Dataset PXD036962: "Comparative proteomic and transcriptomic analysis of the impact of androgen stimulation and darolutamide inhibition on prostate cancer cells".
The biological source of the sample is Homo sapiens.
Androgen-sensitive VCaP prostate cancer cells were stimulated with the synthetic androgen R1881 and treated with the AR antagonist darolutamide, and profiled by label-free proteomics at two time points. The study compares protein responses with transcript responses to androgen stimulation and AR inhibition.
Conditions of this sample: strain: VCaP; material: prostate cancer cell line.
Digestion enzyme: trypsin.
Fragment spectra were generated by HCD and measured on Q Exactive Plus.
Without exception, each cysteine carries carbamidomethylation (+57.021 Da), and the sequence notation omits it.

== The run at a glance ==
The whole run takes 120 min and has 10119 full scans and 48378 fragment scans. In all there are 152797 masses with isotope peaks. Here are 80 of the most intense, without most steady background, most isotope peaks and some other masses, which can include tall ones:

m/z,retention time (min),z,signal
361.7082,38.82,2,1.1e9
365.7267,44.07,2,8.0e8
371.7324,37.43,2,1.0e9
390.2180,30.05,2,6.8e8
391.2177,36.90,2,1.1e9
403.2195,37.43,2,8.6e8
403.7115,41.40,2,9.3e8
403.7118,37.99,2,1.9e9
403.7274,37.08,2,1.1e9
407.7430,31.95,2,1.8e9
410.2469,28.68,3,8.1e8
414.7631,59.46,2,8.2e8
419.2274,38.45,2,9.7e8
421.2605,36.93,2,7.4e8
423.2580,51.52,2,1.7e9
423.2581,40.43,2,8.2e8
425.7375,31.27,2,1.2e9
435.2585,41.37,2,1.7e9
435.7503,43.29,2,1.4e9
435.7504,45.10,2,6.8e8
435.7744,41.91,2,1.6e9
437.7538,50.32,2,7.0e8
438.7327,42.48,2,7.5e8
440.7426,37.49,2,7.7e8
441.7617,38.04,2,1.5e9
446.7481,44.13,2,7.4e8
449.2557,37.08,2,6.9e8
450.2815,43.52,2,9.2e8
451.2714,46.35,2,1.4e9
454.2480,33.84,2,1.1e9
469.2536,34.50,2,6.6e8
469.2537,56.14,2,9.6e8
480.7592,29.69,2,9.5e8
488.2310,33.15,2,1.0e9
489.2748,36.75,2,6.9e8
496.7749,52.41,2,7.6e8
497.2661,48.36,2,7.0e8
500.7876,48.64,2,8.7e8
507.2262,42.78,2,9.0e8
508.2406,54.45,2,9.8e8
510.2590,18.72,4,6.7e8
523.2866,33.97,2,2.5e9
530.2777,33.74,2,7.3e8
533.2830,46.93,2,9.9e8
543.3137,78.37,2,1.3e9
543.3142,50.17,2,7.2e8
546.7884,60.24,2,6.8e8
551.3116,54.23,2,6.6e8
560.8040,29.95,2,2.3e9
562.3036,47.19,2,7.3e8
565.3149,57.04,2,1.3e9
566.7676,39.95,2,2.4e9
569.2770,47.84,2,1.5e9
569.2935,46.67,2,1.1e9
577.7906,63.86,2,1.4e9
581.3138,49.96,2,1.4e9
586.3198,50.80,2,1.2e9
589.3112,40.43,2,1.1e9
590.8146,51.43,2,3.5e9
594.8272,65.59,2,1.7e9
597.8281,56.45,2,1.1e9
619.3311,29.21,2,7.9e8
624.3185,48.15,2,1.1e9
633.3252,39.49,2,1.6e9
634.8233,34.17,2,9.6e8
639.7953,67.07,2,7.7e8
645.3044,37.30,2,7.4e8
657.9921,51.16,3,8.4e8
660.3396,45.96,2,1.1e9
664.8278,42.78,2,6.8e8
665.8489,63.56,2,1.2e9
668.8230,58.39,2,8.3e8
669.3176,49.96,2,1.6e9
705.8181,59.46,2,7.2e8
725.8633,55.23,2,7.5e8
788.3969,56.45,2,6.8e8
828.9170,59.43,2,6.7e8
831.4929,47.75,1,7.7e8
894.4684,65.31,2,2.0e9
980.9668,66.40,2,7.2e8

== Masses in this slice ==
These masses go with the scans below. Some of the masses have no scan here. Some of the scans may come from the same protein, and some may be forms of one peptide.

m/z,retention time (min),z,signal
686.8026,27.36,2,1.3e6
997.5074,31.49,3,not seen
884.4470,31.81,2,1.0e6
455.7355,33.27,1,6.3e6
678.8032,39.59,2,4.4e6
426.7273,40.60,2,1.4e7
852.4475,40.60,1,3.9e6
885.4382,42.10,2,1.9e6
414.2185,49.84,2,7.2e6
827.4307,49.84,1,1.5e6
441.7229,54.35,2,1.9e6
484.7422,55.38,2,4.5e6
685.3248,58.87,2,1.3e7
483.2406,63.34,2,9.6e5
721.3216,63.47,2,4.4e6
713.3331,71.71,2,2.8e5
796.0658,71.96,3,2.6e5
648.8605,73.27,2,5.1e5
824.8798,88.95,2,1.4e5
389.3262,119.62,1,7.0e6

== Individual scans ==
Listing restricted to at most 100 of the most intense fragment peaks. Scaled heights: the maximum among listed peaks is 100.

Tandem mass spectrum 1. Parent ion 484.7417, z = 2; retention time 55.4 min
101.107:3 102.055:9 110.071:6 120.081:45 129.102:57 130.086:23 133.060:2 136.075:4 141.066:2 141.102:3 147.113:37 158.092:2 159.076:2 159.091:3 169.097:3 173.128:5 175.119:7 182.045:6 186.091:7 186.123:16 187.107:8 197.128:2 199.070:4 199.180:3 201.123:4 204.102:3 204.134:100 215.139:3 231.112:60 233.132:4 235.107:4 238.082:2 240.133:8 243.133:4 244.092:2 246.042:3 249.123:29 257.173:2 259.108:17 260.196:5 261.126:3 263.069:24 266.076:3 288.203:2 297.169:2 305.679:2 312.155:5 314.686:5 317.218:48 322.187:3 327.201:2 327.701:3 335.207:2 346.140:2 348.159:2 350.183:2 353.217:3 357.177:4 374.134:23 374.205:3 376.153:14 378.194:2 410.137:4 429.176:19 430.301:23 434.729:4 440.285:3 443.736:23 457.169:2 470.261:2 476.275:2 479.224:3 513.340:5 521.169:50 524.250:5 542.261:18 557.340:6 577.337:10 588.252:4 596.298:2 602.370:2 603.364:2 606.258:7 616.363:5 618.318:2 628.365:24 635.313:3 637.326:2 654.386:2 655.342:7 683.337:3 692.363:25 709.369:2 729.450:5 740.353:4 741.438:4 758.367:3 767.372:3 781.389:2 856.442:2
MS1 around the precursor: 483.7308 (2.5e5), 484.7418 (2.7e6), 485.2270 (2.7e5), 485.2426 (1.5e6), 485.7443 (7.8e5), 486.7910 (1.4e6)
Matches:
* EFDM(+15.99)ILGK (0.99)
Peak annotations: 101.107 immonium K, 102.055 a1, 120.081 immonium F, 129.102 y1-H2O, 130.086 y1-NH3, 147.113 y1, 186.123 y2-H2O, 187.107 y2-NH3, 204.134 y2, 233.132 internal-M(+15.99)I-CO, 249.123 a2, 259.108 b2-H2O, 261.126 internal-M(+15.99)I, 263.069 internal-DM(+15.99), 317.218 y3, 374.134 b3-H2O, 376.153 internal-DM(+15.99)I, 410.137 internal-FDM(+15.99), 430.301 y4, 513.340 y5-CH4SO, 521.169 b4-H2O, 577.337 y5, 628.365 y6-CH4SO, 692.363 y6, 758.367 b7-CH4SO

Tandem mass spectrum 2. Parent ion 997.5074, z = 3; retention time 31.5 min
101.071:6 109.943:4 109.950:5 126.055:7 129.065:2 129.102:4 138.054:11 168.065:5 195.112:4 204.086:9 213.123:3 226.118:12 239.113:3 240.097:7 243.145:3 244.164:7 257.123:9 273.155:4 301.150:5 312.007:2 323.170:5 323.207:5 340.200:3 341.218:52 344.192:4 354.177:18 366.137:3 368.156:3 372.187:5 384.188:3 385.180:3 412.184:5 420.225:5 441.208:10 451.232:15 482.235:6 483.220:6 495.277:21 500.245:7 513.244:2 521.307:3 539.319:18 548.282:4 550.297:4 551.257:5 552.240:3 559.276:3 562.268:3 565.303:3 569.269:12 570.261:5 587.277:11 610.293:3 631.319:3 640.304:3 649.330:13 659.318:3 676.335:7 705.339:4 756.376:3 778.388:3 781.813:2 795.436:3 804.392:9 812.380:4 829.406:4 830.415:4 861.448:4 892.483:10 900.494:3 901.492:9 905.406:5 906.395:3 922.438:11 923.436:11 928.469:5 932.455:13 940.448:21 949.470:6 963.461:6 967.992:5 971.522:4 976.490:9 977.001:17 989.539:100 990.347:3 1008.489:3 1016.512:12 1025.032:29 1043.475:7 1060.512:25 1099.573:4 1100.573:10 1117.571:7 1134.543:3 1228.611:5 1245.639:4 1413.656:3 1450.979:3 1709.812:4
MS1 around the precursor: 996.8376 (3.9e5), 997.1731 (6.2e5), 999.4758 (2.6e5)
Matches: no reliable match

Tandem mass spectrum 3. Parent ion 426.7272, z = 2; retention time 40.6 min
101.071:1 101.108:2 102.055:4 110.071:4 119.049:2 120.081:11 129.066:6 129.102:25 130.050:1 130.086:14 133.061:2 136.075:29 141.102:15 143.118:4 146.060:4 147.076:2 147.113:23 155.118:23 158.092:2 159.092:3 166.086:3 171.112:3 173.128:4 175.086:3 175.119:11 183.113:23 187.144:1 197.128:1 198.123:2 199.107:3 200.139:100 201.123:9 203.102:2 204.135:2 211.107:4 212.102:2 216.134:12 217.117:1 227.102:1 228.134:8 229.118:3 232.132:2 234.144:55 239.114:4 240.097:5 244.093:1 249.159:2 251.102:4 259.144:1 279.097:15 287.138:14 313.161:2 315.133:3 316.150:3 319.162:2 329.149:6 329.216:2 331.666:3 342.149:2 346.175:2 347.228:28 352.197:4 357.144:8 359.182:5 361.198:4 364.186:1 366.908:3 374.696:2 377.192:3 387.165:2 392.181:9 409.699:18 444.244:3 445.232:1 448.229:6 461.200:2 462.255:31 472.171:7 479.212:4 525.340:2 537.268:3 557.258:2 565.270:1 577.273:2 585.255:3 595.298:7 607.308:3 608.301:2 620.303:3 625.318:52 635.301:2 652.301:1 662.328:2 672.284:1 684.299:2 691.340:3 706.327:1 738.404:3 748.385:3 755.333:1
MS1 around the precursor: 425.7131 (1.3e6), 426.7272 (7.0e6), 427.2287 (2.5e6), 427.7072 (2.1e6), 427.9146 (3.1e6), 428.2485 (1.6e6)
Matches:
* NIYDISK (0.99)
Peak annotations: 101.108 immonium K, 129.102 y1-H2O, 130.086 y1-NH3, 136.075 immonium Y, 147.113 y1, 173.128 internal-IS-CO, 183.113 internal-IS-H2O, 200.139 a2, 201.123 internal-IS, 211.107 b2-NH3, 216.134 y2-H2O, 217.117 y2-NH3, 228.134 b2, 229.118 internal-DI, 234.144 y2, 251.102 internal-YD-CO, 279.097 internal-YD, 313.161 y5++, 316.150 internal-DIS, 329.216 y3-H2O, 347.228 y3, 392.181 internal-IYD, 444.244 y4-H2O, 445.232 y4-NH3, 462.255 y4, 479.212 internal-YDIS, 607.308 y5-H2O, 625.318 y5, 738.404 y6

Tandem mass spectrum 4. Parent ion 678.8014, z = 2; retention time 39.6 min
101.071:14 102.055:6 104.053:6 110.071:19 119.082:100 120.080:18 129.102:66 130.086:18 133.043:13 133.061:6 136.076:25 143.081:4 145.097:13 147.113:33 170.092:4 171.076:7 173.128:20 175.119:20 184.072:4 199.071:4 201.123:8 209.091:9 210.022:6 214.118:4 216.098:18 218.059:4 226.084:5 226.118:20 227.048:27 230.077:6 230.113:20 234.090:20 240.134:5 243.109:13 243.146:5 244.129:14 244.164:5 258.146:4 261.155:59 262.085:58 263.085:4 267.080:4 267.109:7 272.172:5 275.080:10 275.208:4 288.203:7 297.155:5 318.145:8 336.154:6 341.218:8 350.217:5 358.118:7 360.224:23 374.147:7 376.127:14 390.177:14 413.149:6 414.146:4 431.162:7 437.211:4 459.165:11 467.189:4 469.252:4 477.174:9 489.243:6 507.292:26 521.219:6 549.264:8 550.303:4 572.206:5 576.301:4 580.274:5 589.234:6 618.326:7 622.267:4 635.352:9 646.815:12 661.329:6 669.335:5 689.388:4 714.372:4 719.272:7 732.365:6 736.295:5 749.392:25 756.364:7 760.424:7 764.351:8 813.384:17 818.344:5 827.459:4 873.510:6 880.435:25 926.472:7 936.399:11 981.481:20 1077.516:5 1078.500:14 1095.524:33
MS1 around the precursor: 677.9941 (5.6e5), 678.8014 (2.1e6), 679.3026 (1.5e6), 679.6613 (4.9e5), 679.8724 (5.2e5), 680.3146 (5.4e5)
Matches:
* TCNTMNQFVNK (0.90)
Peak annotations: 101.071 immonium Q, 104.053 immonium M, 120.080 immonium F, 129.102 y1-H2O, 130.086 y1-NH3, 133.043 immonium C(cam), 147.113 y1, 234.090 a2, 243.146 y2-H2O, 244.129 y2-NH3, 261.155 y2, 262.085 b2, 358.118 b3-H2O, 360.224 y3, 374.147 internal-MNQ, 376.127 b3, 390.177 internal-NQF, 459.165 b4-H2O, 477.174 b4, 489.243 internal-NQFV, 507.292 y4, 521.219 internal-MNQF, 618.326 y5-NH3, 635.352 y5, 732.365 y6-NH3, 749.392 y6, 880.435 y7, 981.481 y8, 1077.516 y9-H2O, 1078.500 y9-NH3, 1095.524 y9

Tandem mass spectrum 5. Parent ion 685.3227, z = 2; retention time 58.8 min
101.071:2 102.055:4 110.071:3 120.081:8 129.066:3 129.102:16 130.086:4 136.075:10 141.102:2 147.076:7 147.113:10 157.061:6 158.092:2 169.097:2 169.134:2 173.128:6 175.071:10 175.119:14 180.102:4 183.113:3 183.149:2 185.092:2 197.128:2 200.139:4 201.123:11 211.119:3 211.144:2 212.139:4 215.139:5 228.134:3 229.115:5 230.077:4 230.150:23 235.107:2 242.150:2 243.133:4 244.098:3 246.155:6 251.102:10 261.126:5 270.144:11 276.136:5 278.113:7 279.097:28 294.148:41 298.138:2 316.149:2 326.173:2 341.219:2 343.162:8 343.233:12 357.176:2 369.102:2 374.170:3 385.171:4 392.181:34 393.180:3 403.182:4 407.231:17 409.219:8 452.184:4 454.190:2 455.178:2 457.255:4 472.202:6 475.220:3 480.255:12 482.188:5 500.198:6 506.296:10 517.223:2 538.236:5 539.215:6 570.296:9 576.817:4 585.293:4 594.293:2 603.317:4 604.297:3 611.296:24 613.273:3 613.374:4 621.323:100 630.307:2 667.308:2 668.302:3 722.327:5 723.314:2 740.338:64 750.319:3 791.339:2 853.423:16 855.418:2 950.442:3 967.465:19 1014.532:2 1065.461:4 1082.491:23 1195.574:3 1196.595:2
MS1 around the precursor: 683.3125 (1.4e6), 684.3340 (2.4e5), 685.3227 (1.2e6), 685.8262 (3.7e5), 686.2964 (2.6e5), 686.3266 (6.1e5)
Matches:
* SSLDNIEMAYAR (0.99)
Peak annotations: 102.055 immonium E, 136.075 immonium Y, 147.076 a2, 157.061 b2-H2O, 158.092 y1-NH3, 175.071 b2, 175.119 y1, 246.155 y2, 270.144 b3-H2O, 298.138 internal-SLD-H2O, 316.149 internal-SLD, 343.162 internal-LDN, 357.176 internal-NIE, 385.171 b4-H2O, 403.182 b4, 409.219 y3, 472.202 internal-DNIE, 480.255 y4, 500.198 b5-NH3, 517.223 b5, 611.296 y5, 630.307 b6, 722.327 y6-H2O, 723.314 y6-NH3, 740.338 y6, 853.423 y7, 950.442 y8-NH3, 967.465 y8, 1065.461 y9-NH3, 1082.491 y9, 1195.574 y10

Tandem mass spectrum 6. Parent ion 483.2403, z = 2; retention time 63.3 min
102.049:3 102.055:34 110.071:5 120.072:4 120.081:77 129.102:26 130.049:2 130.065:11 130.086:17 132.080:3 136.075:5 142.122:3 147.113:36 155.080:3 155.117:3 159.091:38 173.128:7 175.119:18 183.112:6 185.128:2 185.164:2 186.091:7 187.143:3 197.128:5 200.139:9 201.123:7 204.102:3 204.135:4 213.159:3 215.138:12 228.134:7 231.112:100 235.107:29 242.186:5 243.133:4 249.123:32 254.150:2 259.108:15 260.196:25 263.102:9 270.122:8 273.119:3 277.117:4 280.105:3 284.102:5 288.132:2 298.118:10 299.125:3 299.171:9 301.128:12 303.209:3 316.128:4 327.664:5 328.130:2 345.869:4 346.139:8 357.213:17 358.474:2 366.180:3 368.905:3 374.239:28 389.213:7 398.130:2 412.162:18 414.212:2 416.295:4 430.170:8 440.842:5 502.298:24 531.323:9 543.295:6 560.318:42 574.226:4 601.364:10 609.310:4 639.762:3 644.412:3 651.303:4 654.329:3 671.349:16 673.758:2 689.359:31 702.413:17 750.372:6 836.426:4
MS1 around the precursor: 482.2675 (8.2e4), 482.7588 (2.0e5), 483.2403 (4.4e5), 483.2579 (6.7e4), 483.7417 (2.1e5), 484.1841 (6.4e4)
Matches:
* EFEWNLK (0.99)
Peak annotations: 102.055 a1, 120.081 immonium F, 129.102 y1-H2O, 130.086 y1-NH3, 147.113 y1, 159.091 immonium W, 200.139 internal-NL-CO, 228.134 internal-NL, 242.186 y2-H2O, 249.123 a2, 259.108 b2-H2O, 260.196 y2, 277.117 b2, 288.132 internal-EW-CO, 298.118 internal-EW-H2O, 301.128 internal-WN, 316.128 internal-EW, 357.213 y3-NH3, 374.239 y3, 412.162 internal-EWN-H2O, 414.212 internal-WNL, 430.170 internal-EWN, 543.295 y4-NH3, 560.318 y4, 574.226 b4-H2O, 671.349 y5-H2O, 689.359 y5, 836.426 y6
Probable co-eluting peptide: DFTVLVDR, charge 2, m/z 482.76; its peaks: 175.119 y1, 263.102 b2, 389.213 y3, 502.298 y4, 601.364 y5, 702.413 y6

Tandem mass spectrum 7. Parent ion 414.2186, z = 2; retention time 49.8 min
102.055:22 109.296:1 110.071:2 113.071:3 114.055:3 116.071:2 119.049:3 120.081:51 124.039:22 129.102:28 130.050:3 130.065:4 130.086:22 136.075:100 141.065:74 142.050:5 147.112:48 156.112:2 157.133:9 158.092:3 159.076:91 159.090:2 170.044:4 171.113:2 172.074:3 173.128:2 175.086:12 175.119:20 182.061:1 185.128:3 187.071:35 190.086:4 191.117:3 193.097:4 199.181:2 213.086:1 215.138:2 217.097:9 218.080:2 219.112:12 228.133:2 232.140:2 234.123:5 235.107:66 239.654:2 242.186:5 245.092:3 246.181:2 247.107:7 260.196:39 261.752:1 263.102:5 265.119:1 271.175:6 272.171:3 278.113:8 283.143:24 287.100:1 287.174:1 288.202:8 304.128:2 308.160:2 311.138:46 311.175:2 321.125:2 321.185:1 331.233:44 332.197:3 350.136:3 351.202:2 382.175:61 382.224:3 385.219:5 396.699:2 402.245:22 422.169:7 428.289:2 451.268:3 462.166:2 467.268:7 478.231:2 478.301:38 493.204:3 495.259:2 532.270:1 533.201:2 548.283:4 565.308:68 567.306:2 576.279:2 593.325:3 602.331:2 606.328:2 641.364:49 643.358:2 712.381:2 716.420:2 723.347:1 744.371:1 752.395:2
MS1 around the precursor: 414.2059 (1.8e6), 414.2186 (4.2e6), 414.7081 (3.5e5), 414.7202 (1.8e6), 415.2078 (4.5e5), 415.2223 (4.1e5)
Matches:
* GEYFAIK (0.95)
Peak annotations: 102.055 immonium E, 120.081 immonium F, 129.102 y1-H2O, 130.086 y1-NH3, 136.075 immonium Y, 147.112 y1, 157.133 internal-AI-CO, 159.076 a2, 185.128 internal-AI, 187.071 b2, 191.117 internal-FA-CO, 219.112 internal-FA, 239.654 y4++, 242.186 y2-H2O, 260.196 y2, 283.143 internal-YF-CO, 311.138 internal-YF, 321.185 y5++, 331.233 y3, 332.197 internal-FAI, 350.136 b3, 382.175 internal-YFA, 478.301 y4, 495.259 internal-YFAI, 641.364 y5, 752.395 y6-H2O

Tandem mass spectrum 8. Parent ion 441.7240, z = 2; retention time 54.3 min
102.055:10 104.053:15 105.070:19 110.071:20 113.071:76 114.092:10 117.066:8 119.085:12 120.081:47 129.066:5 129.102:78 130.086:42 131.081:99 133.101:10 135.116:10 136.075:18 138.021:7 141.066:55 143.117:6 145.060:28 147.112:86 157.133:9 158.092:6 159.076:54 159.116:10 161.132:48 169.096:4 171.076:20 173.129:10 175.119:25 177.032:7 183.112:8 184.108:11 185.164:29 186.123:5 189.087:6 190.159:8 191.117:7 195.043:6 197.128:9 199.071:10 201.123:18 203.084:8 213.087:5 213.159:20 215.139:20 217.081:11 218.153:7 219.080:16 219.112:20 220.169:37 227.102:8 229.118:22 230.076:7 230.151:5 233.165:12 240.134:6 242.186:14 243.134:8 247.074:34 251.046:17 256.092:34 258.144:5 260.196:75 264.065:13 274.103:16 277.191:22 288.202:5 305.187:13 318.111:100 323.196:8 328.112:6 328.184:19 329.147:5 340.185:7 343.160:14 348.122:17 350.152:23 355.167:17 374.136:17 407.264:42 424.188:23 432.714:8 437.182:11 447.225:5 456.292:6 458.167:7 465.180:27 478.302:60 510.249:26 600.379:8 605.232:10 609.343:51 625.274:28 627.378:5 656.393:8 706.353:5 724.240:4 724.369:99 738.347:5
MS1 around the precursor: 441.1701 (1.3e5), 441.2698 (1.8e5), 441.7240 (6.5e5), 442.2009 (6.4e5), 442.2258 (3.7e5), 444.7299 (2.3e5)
Matches:
* GTDMAFLK (0.99)
Peak annotations: 104.053 immonium M, 120.081 immonium F, 129.102 y1-H2O, 130.086 y1-NH3, 131.081 a2, 141.066 b2-H2O, 147.112 y1, 159.076 b2, 242.186 y2-H2O, 256.092 b3-H2O, 260.196 y2, 274.103 b3, 318.111 internal-DMA, 348.122 internal-TDM, 350.152 internal-MAF, 407.264 y3, 432.714 precursor-H2O++, 458.167 b5-H2O, 465.180 internal-DMAF, 478.302 y4, 605.232 b6-H2O, 609.343 y5, 706.353 y6-H2O, 724.369 y6

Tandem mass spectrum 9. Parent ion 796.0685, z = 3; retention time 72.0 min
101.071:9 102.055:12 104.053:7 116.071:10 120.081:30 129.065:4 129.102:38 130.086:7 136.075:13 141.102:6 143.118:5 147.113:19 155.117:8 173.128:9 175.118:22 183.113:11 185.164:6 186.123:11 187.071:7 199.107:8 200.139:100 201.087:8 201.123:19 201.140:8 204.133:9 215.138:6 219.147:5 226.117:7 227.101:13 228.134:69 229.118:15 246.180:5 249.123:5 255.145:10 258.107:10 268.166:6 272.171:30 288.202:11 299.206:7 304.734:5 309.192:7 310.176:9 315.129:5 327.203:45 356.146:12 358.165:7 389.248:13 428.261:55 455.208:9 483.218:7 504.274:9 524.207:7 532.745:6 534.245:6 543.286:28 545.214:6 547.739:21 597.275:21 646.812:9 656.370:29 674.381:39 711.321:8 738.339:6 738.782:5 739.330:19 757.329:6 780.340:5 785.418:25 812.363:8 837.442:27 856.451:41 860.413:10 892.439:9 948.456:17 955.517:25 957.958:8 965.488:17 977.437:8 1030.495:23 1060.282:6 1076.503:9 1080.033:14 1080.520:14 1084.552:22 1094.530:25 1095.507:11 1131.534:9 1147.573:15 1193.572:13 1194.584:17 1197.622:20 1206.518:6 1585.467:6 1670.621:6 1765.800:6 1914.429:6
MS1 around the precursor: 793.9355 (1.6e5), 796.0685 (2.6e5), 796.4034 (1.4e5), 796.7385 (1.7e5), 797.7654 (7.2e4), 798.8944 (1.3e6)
Matches:
* NLVFEDNDNKLEVAELN(+0.98)GVPR (0.99)
Peak annotations: 102.055 immonium E, 120.081 immonium F, 175.118 y1, 186.123 y3++, 200.139 a2, 201.087 internal-AE, 201.123 internal-EV-CO, 201.140 a2 iso1, 228.134 b2, 229.118 internal-EV, 255.145 y2-NH3, 272.171 y2, 299.206 a3, 309.192 b3-H2O, 310.176 b3-NH3, 327.203 b3, 428.261 y4, 543.286 y5, 656.370 y6, 785.418 y7, 856.451 y8, 892.439 y16++, 948.456 y17-NH3++, 955.517 y9, 1030.495 y18++, 1080.033 y19++, 1084.552 y10

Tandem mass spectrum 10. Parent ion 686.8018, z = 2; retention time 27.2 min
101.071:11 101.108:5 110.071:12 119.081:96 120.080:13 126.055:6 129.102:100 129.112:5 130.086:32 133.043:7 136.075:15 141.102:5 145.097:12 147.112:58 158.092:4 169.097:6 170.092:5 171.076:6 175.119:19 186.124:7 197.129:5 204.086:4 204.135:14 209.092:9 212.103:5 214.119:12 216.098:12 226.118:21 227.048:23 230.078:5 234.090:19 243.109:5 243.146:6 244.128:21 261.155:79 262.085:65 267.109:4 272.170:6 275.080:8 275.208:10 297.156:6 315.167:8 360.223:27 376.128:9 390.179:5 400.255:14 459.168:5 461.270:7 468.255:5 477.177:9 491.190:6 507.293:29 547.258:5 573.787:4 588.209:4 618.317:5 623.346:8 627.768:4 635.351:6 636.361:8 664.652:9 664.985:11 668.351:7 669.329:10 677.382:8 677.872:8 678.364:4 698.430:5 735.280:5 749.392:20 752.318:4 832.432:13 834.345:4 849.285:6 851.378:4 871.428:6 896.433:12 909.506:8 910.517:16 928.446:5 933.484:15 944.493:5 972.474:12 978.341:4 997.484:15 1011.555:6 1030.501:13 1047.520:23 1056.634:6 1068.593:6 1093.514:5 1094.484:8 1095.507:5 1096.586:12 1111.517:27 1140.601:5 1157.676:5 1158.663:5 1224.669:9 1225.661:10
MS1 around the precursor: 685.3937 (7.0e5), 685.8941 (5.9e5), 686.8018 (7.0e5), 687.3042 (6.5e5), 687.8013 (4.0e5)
Against scan 4, the neutral mass is about 16.00 Da heavier. Recurring here: that scan's b3, b4, y1, y2, y3, y4, y5 and y6. Shifted by that mass: that scan's y7 to 896.433, y8 to 997.484, y9 to 1111.517.
Matches:
* TCNTM(+15.99)NQFVNK (0.99)
Peak annotations: 101.071 immonium Q, 101.108 immonium K, 120.080 immonium F, 129.102 y1-H2O, 130.086 y1-NH3, 133.043 immonium C(cam), 147.112 y1, 234.090 a2, 243.146 y2-H2O, 244.128 y2-NH3, 261.155 y2, 262.085 b2, 360.223 y3, 376.128 b3, 390.179 internal-NQF, 459.168 b4-H2O, 477.177 b4, 491.190 internal-TM(+15.99)NQ, 507.293 y4, 547.258 y9-H2O++, 627.768 y10-NH3++, 635.351 y5, 749.392 y6, 832.432 y7-CH4SO, 849.285 b7-NH3, 896.433 y7, 933.484 y8-CH4SO, 997.484 y8, 1047.520 y9-CH4SO, 1093.514 y9-H2O, 1094.484 y9-NH3, 1111.517 y9

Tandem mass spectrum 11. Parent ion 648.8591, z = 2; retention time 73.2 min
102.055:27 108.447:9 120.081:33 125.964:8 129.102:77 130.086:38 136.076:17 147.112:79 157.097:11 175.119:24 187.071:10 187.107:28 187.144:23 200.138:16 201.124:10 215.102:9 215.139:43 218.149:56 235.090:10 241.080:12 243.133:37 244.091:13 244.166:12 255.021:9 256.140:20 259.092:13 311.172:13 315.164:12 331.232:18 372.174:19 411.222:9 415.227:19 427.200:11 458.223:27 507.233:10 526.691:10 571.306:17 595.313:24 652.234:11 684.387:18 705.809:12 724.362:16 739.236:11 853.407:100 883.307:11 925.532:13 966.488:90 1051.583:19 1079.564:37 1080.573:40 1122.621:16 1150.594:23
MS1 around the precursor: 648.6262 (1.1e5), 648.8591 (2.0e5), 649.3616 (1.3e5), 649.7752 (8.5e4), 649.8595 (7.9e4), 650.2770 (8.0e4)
Matches:
* (+27.99)-ARPELEELLAK (0.60)
* something else (0.40)
Peak annotations: 102.055 immonium E, 129.102 y1-H2O, 130.086 y1-NH3, 147.112 y1, 200.138 y2-H2O, 201.124 y2-NH3, 215.139 internal-EL-CO, 218.149 y2, 241.080 internal-EE-H2O, 243.133 internal-EL, 256.140 b2, 259.092 internal-EE, 331.232 y3, 372.174 internal-ELE, 427.200 b7++, 595.313 b5, 684.387 y6-H2O, 724.362 b6, 853.407 b7, 966.488 b8, 1079.564 b9, 1080.573 b9 iso1, 1150.594 b10

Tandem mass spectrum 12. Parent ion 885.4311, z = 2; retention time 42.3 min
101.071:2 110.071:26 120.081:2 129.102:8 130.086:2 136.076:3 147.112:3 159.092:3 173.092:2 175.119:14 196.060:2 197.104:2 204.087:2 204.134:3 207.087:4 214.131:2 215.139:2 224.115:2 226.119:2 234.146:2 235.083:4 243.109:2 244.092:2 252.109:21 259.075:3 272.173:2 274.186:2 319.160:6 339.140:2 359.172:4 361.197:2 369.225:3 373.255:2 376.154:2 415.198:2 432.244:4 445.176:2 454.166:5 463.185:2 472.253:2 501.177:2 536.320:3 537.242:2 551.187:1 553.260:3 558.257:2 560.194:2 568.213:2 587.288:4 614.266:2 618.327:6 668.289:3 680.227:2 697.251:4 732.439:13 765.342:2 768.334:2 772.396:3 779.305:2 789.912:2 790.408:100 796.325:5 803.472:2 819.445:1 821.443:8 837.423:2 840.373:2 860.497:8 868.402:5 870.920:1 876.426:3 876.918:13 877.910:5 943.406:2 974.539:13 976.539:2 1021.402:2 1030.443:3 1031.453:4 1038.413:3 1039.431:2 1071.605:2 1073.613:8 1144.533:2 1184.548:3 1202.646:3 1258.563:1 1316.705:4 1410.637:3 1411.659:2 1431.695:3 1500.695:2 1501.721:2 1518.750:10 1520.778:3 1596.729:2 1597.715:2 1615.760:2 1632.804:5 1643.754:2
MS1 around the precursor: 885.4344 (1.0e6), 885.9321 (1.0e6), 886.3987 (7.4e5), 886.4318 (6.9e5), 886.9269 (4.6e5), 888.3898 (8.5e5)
Matches:
* HNSDNEVNGAPVYVVR (0.99)
Peak annotations: 110.071 immonium H, 136.076 immonium Y, 175.119 y1, 224.115 a2, 226.119 internal-GAP, 235.083 b2-NH3, 243.109 internal-NGA, 244.092 internal-NE, 252.109 b2, 274.186 y2, 339.140 b3, 373.255 y3, 454.166 b4, 536.320 y4, 551.187 b5-NH3, 568.213 b5, 680.227 b6-NH3, 697.251 b6, 732.439 y6, 796.325 b7, 803.472 y7, 860.497 y8, 876.426 precursor-H2O++, 876.918 precursor-NH3++, 974.539 y9, 1021.402 b10-NH3, 1038.413 b10, 1073.613 y10, 1202.646 y11, 1316.705 y12, 1501.721 y14-NH3, 1518.750 y14, 1615.760 y15-NH3, 1632.804 y15

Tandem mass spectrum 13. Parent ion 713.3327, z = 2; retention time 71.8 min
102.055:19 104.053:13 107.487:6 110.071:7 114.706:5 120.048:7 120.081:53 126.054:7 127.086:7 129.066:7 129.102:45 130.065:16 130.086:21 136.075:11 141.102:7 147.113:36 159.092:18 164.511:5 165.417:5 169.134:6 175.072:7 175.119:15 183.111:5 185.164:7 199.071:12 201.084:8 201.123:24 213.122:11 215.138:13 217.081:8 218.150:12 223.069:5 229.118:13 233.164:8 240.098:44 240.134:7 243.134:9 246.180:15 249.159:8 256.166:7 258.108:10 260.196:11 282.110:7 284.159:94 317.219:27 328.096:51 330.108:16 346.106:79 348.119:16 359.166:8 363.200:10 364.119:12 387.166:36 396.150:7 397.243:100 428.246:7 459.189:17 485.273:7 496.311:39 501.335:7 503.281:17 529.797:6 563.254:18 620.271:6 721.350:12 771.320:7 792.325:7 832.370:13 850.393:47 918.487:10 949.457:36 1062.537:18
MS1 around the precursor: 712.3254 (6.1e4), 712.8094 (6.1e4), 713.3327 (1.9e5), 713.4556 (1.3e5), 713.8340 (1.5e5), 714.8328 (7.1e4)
Matches:
* ESM(+15.99)LVEW(+31.99)EQVK (0.90)
Peak annotations: 102.055 a1, 104.053 immonium M, 129.102 y1-H2O, 130.086 y1-NH3, 147.113 y1, 159.092 immonium W, 199.071 b2-H2O, 217.081 b2, 246.180 y2, 346.106 b3-H2O, 364.119 b3, 459.189 b4-H2O, 485.273 y4-H2O, 503.281 y4, 721.350 y5, 850.393 y6, 949.457 y7, 1062.537 y8

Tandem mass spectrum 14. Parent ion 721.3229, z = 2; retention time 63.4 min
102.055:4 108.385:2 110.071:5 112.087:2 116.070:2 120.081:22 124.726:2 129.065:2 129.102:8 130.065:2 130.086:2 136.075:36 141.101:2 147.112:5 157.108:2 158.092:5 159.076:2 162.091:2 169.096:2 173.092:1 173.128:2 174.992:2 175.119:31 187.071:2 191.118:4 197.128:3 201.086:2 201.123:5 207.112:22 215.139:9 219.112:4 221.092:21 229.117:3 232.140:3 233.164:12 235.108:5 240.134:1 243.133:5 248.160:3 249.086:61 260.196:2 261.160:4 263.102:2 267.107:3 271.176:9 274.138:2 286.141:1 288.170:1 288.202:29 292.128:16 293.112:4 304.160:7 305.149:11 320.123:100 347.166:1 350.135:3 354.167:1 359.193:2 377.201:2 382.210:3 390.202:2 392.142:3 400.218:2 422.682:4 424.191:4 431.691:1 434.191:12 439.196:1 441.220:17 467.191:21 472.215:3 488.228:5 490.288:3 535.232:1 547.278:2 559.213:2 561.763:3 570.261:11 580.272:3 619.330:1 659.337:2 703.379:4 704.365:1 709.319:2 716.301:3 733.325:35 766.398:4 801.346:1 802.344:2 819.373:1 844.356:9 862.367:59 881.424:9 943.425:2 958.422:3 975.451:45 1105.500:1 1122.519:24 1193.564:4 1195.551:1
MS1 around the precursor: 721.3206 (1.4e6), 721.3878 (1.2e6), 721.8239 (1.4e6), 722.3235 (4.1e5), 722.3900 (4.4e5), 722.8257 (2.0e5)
Matches:
* (+27.99)-GYAFIEYEHER (0.90)
Peak annotations: 102.055 immonium E, 110.071 immonium H, 112.087 immonium R-NH3, 120.081 immonium F, 136.075 immonium Y, 157.108 y1-H2O, 158.092 y1-NH3, 175.119 y1, 191.118 internal-AF-CO, 207.112 internal-YA-CO, 215.139 internal-IE-CO, 219.112 internal-AF, 221.092 a2, 233.164 internal-FI-CO, 235.108 internal-YA, 243.133 internal-IE, 249.086 b2, 261.160 internal-FI, 267.107 internal-EH, 292.128 a3, 293.112 internal-EY, 304.160 y2, 320.123 b3, 390.202 internal-FIE, 422.682 y6-H2O++, 424.191 y3-NH3, 431.691 y6++, 439.196 a4, 441.220 y3, 467.191 b4, 488.228 y7++, 559.213 internal-EYEH, 561.763 y8++, 570.261 y4, 580.272 b5, 709.319 b6, 716.301 y5-NH3, 733.325 y5, 844.356 y6-H2O, 862.367 y6, 958.422 y7-NH3, 975.451 y7, 1105.500 y8-NH3, 1122.519 y8, 1193.564 y9

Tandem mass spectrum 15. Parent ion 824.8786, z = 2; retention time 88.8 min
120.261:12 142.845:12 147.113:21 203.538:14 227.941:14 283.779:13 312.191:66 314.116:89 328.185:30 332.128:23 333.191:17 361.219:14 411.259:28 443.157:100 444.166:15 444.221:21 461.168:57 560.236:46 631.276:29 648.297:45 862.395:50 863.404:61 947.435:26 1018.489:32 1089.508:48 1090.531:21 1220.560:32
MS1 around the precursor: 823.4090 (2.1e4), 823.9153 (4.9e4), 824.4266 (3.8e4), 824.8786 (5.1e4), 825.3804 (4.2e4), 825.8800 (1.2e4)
Matches:
* (+27.99)-MATEVAADALGEEWK (0.90)
Peak annotations: 147.113 y1, 314.116 b3-H2O, 332.128 b3, 333.191 y2, 443.157 b4-H2O, 444.221 y3-H2O, 461.168 b4, 560.236 b5, 631.276 b6, 648.297 y5, 947.435 y8, 1018.489 y9, 1089.508 y10

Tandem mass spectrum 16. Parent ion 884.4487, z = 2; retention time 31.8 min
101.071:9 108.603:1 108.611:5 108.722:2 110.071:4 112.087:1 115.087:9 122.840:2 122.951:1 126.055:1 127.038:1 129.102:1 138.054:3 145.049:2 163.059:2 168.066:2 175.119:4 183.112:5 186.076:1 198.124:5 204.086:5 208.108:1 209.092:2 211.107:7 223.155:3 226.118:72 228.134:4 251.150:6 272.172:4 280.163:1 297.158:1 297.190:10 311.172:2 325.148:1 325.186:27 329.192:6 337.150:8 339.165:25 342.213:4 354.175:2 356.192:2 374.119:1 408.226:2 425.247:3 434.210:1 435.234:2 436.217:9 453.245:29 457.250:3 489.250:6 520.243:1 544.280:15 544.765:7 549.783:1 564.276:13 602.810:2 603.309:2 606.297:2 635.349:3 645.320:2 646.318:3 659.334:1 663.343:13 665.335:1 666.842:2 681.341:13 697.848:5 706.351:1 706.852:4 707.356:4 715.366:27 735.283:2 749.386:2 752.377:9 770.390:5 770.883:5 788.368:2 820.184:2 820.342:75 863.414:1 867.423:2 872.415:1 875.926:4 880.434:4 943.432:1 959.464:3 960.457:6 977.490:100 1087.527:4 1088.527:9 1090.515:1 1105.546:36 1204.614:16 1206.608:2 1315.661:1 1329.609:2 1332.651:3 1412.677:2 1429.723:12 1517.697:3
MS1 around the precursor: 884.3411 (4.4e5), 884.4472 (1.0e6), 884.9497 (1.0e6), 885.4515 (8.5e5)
Matches:
* (-17.03)-QVQPQVQPQAHSQGPR (0.99)
Peak annotations: 101.071 immonium Q, 110.071 immonium H, 112.087 immonium R-NH3, 175.119 y1, 183.112 a2, 198.124 internal-QP-CO, 211.107 b2, 226.118 internal-QP, 228.134 internal-VQ, 272.172 y2, 297.158 internal-PQA, 311.172 a3, 325.186 internal-VQP, 329.192 y3, 339.165 b3, 354.175 internal-QPQ, 356.192 internal-QVQ, 434.210 internal-PQAH, 436.217 b4, 453.245 internal-VQPQ, 457.250 y4, 489.250 y9++, 544.280 y5, 544.765 y10-NH3++, 564.276 b5, 602.810 y11++, 603.309 y11++ iso1, 635.349 a6, 646.318 b6-NH3, 663.343 b6, 666.842 y12++, 681.341 y6, 706.852 y13-NH3++, 707.356 y13-NH3++ iso1, 715.366 y13++, 752.377 y7, 770.390 y14-H2O++, 770.883 y14-NH3++, 863.414 y8-NH3, 875.926 precursor-NH3++, 880.434 y8, 960.457 y9-NH3, 977.490 y9, 1087.527 y10-H2O, 1088.527 y10-NH3, 1105.546 y10, 1204.614 y11, 1206.608 b11-H2O, 1429.723 y13

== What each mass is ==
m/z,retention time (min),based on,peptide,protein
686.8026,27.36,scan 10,TCNTM(+15.99)NQFVNK,COPS6
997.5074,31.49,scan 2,unassigned,-
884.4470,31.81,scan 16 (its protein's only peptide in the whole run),(-17.03)-QVQPQVQPQAHSQGPR,CIZ1 (rests on one peptide)
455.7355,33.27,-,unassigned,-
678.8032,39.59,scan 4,TCNTMNQFVNK,COPS6
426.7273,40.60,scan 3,NIYDISK,MTA1
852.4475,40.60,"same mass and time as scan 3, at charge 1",NIYDISK,MTA1
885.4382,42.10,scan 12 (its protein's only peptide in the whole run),HNSDNEVNGAPVYVVR,ATP11B (rests on one peptide)
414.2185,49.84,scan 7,GEYFAIK,PRKCD
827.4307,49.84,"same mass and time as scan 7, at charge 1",GEYFAIK,PRKCD
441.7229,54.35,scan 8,GTDMAFLK,METTL5
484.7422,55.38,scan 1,EFDM(+15.99)ILGK,NUP93
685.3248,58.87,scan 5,SSLDNIEMAYAR,NUP93
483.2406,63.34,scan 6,EFEWNLK,YTHDF1
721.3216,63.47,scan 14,(+27.99)-GYAFIEYEHER,SNRNP70
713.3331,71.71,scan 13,ESM(+15.99)LVEW(+31.99)EQVK,NUP93
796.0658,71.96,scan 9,NLVFEDNDNKLEVAELN(+0.98)GVPR,PKP2
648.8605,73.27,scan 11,(+27.99)-ARPELEELLAK (uncertain),"MRPL48, if the peptide is right"
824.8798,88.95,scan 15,(+27.99)-MATEVAADALGEEWK,RPS6
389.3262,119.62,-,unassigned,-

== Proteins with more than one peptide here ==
- Scans 1, 5 and 13: 3 peptides of Nuclear pore complex protein Nup93 (NUP93, Q8N1F7). These scans cover residues 131-141, 176-187 and 579-586 of its 819 residues.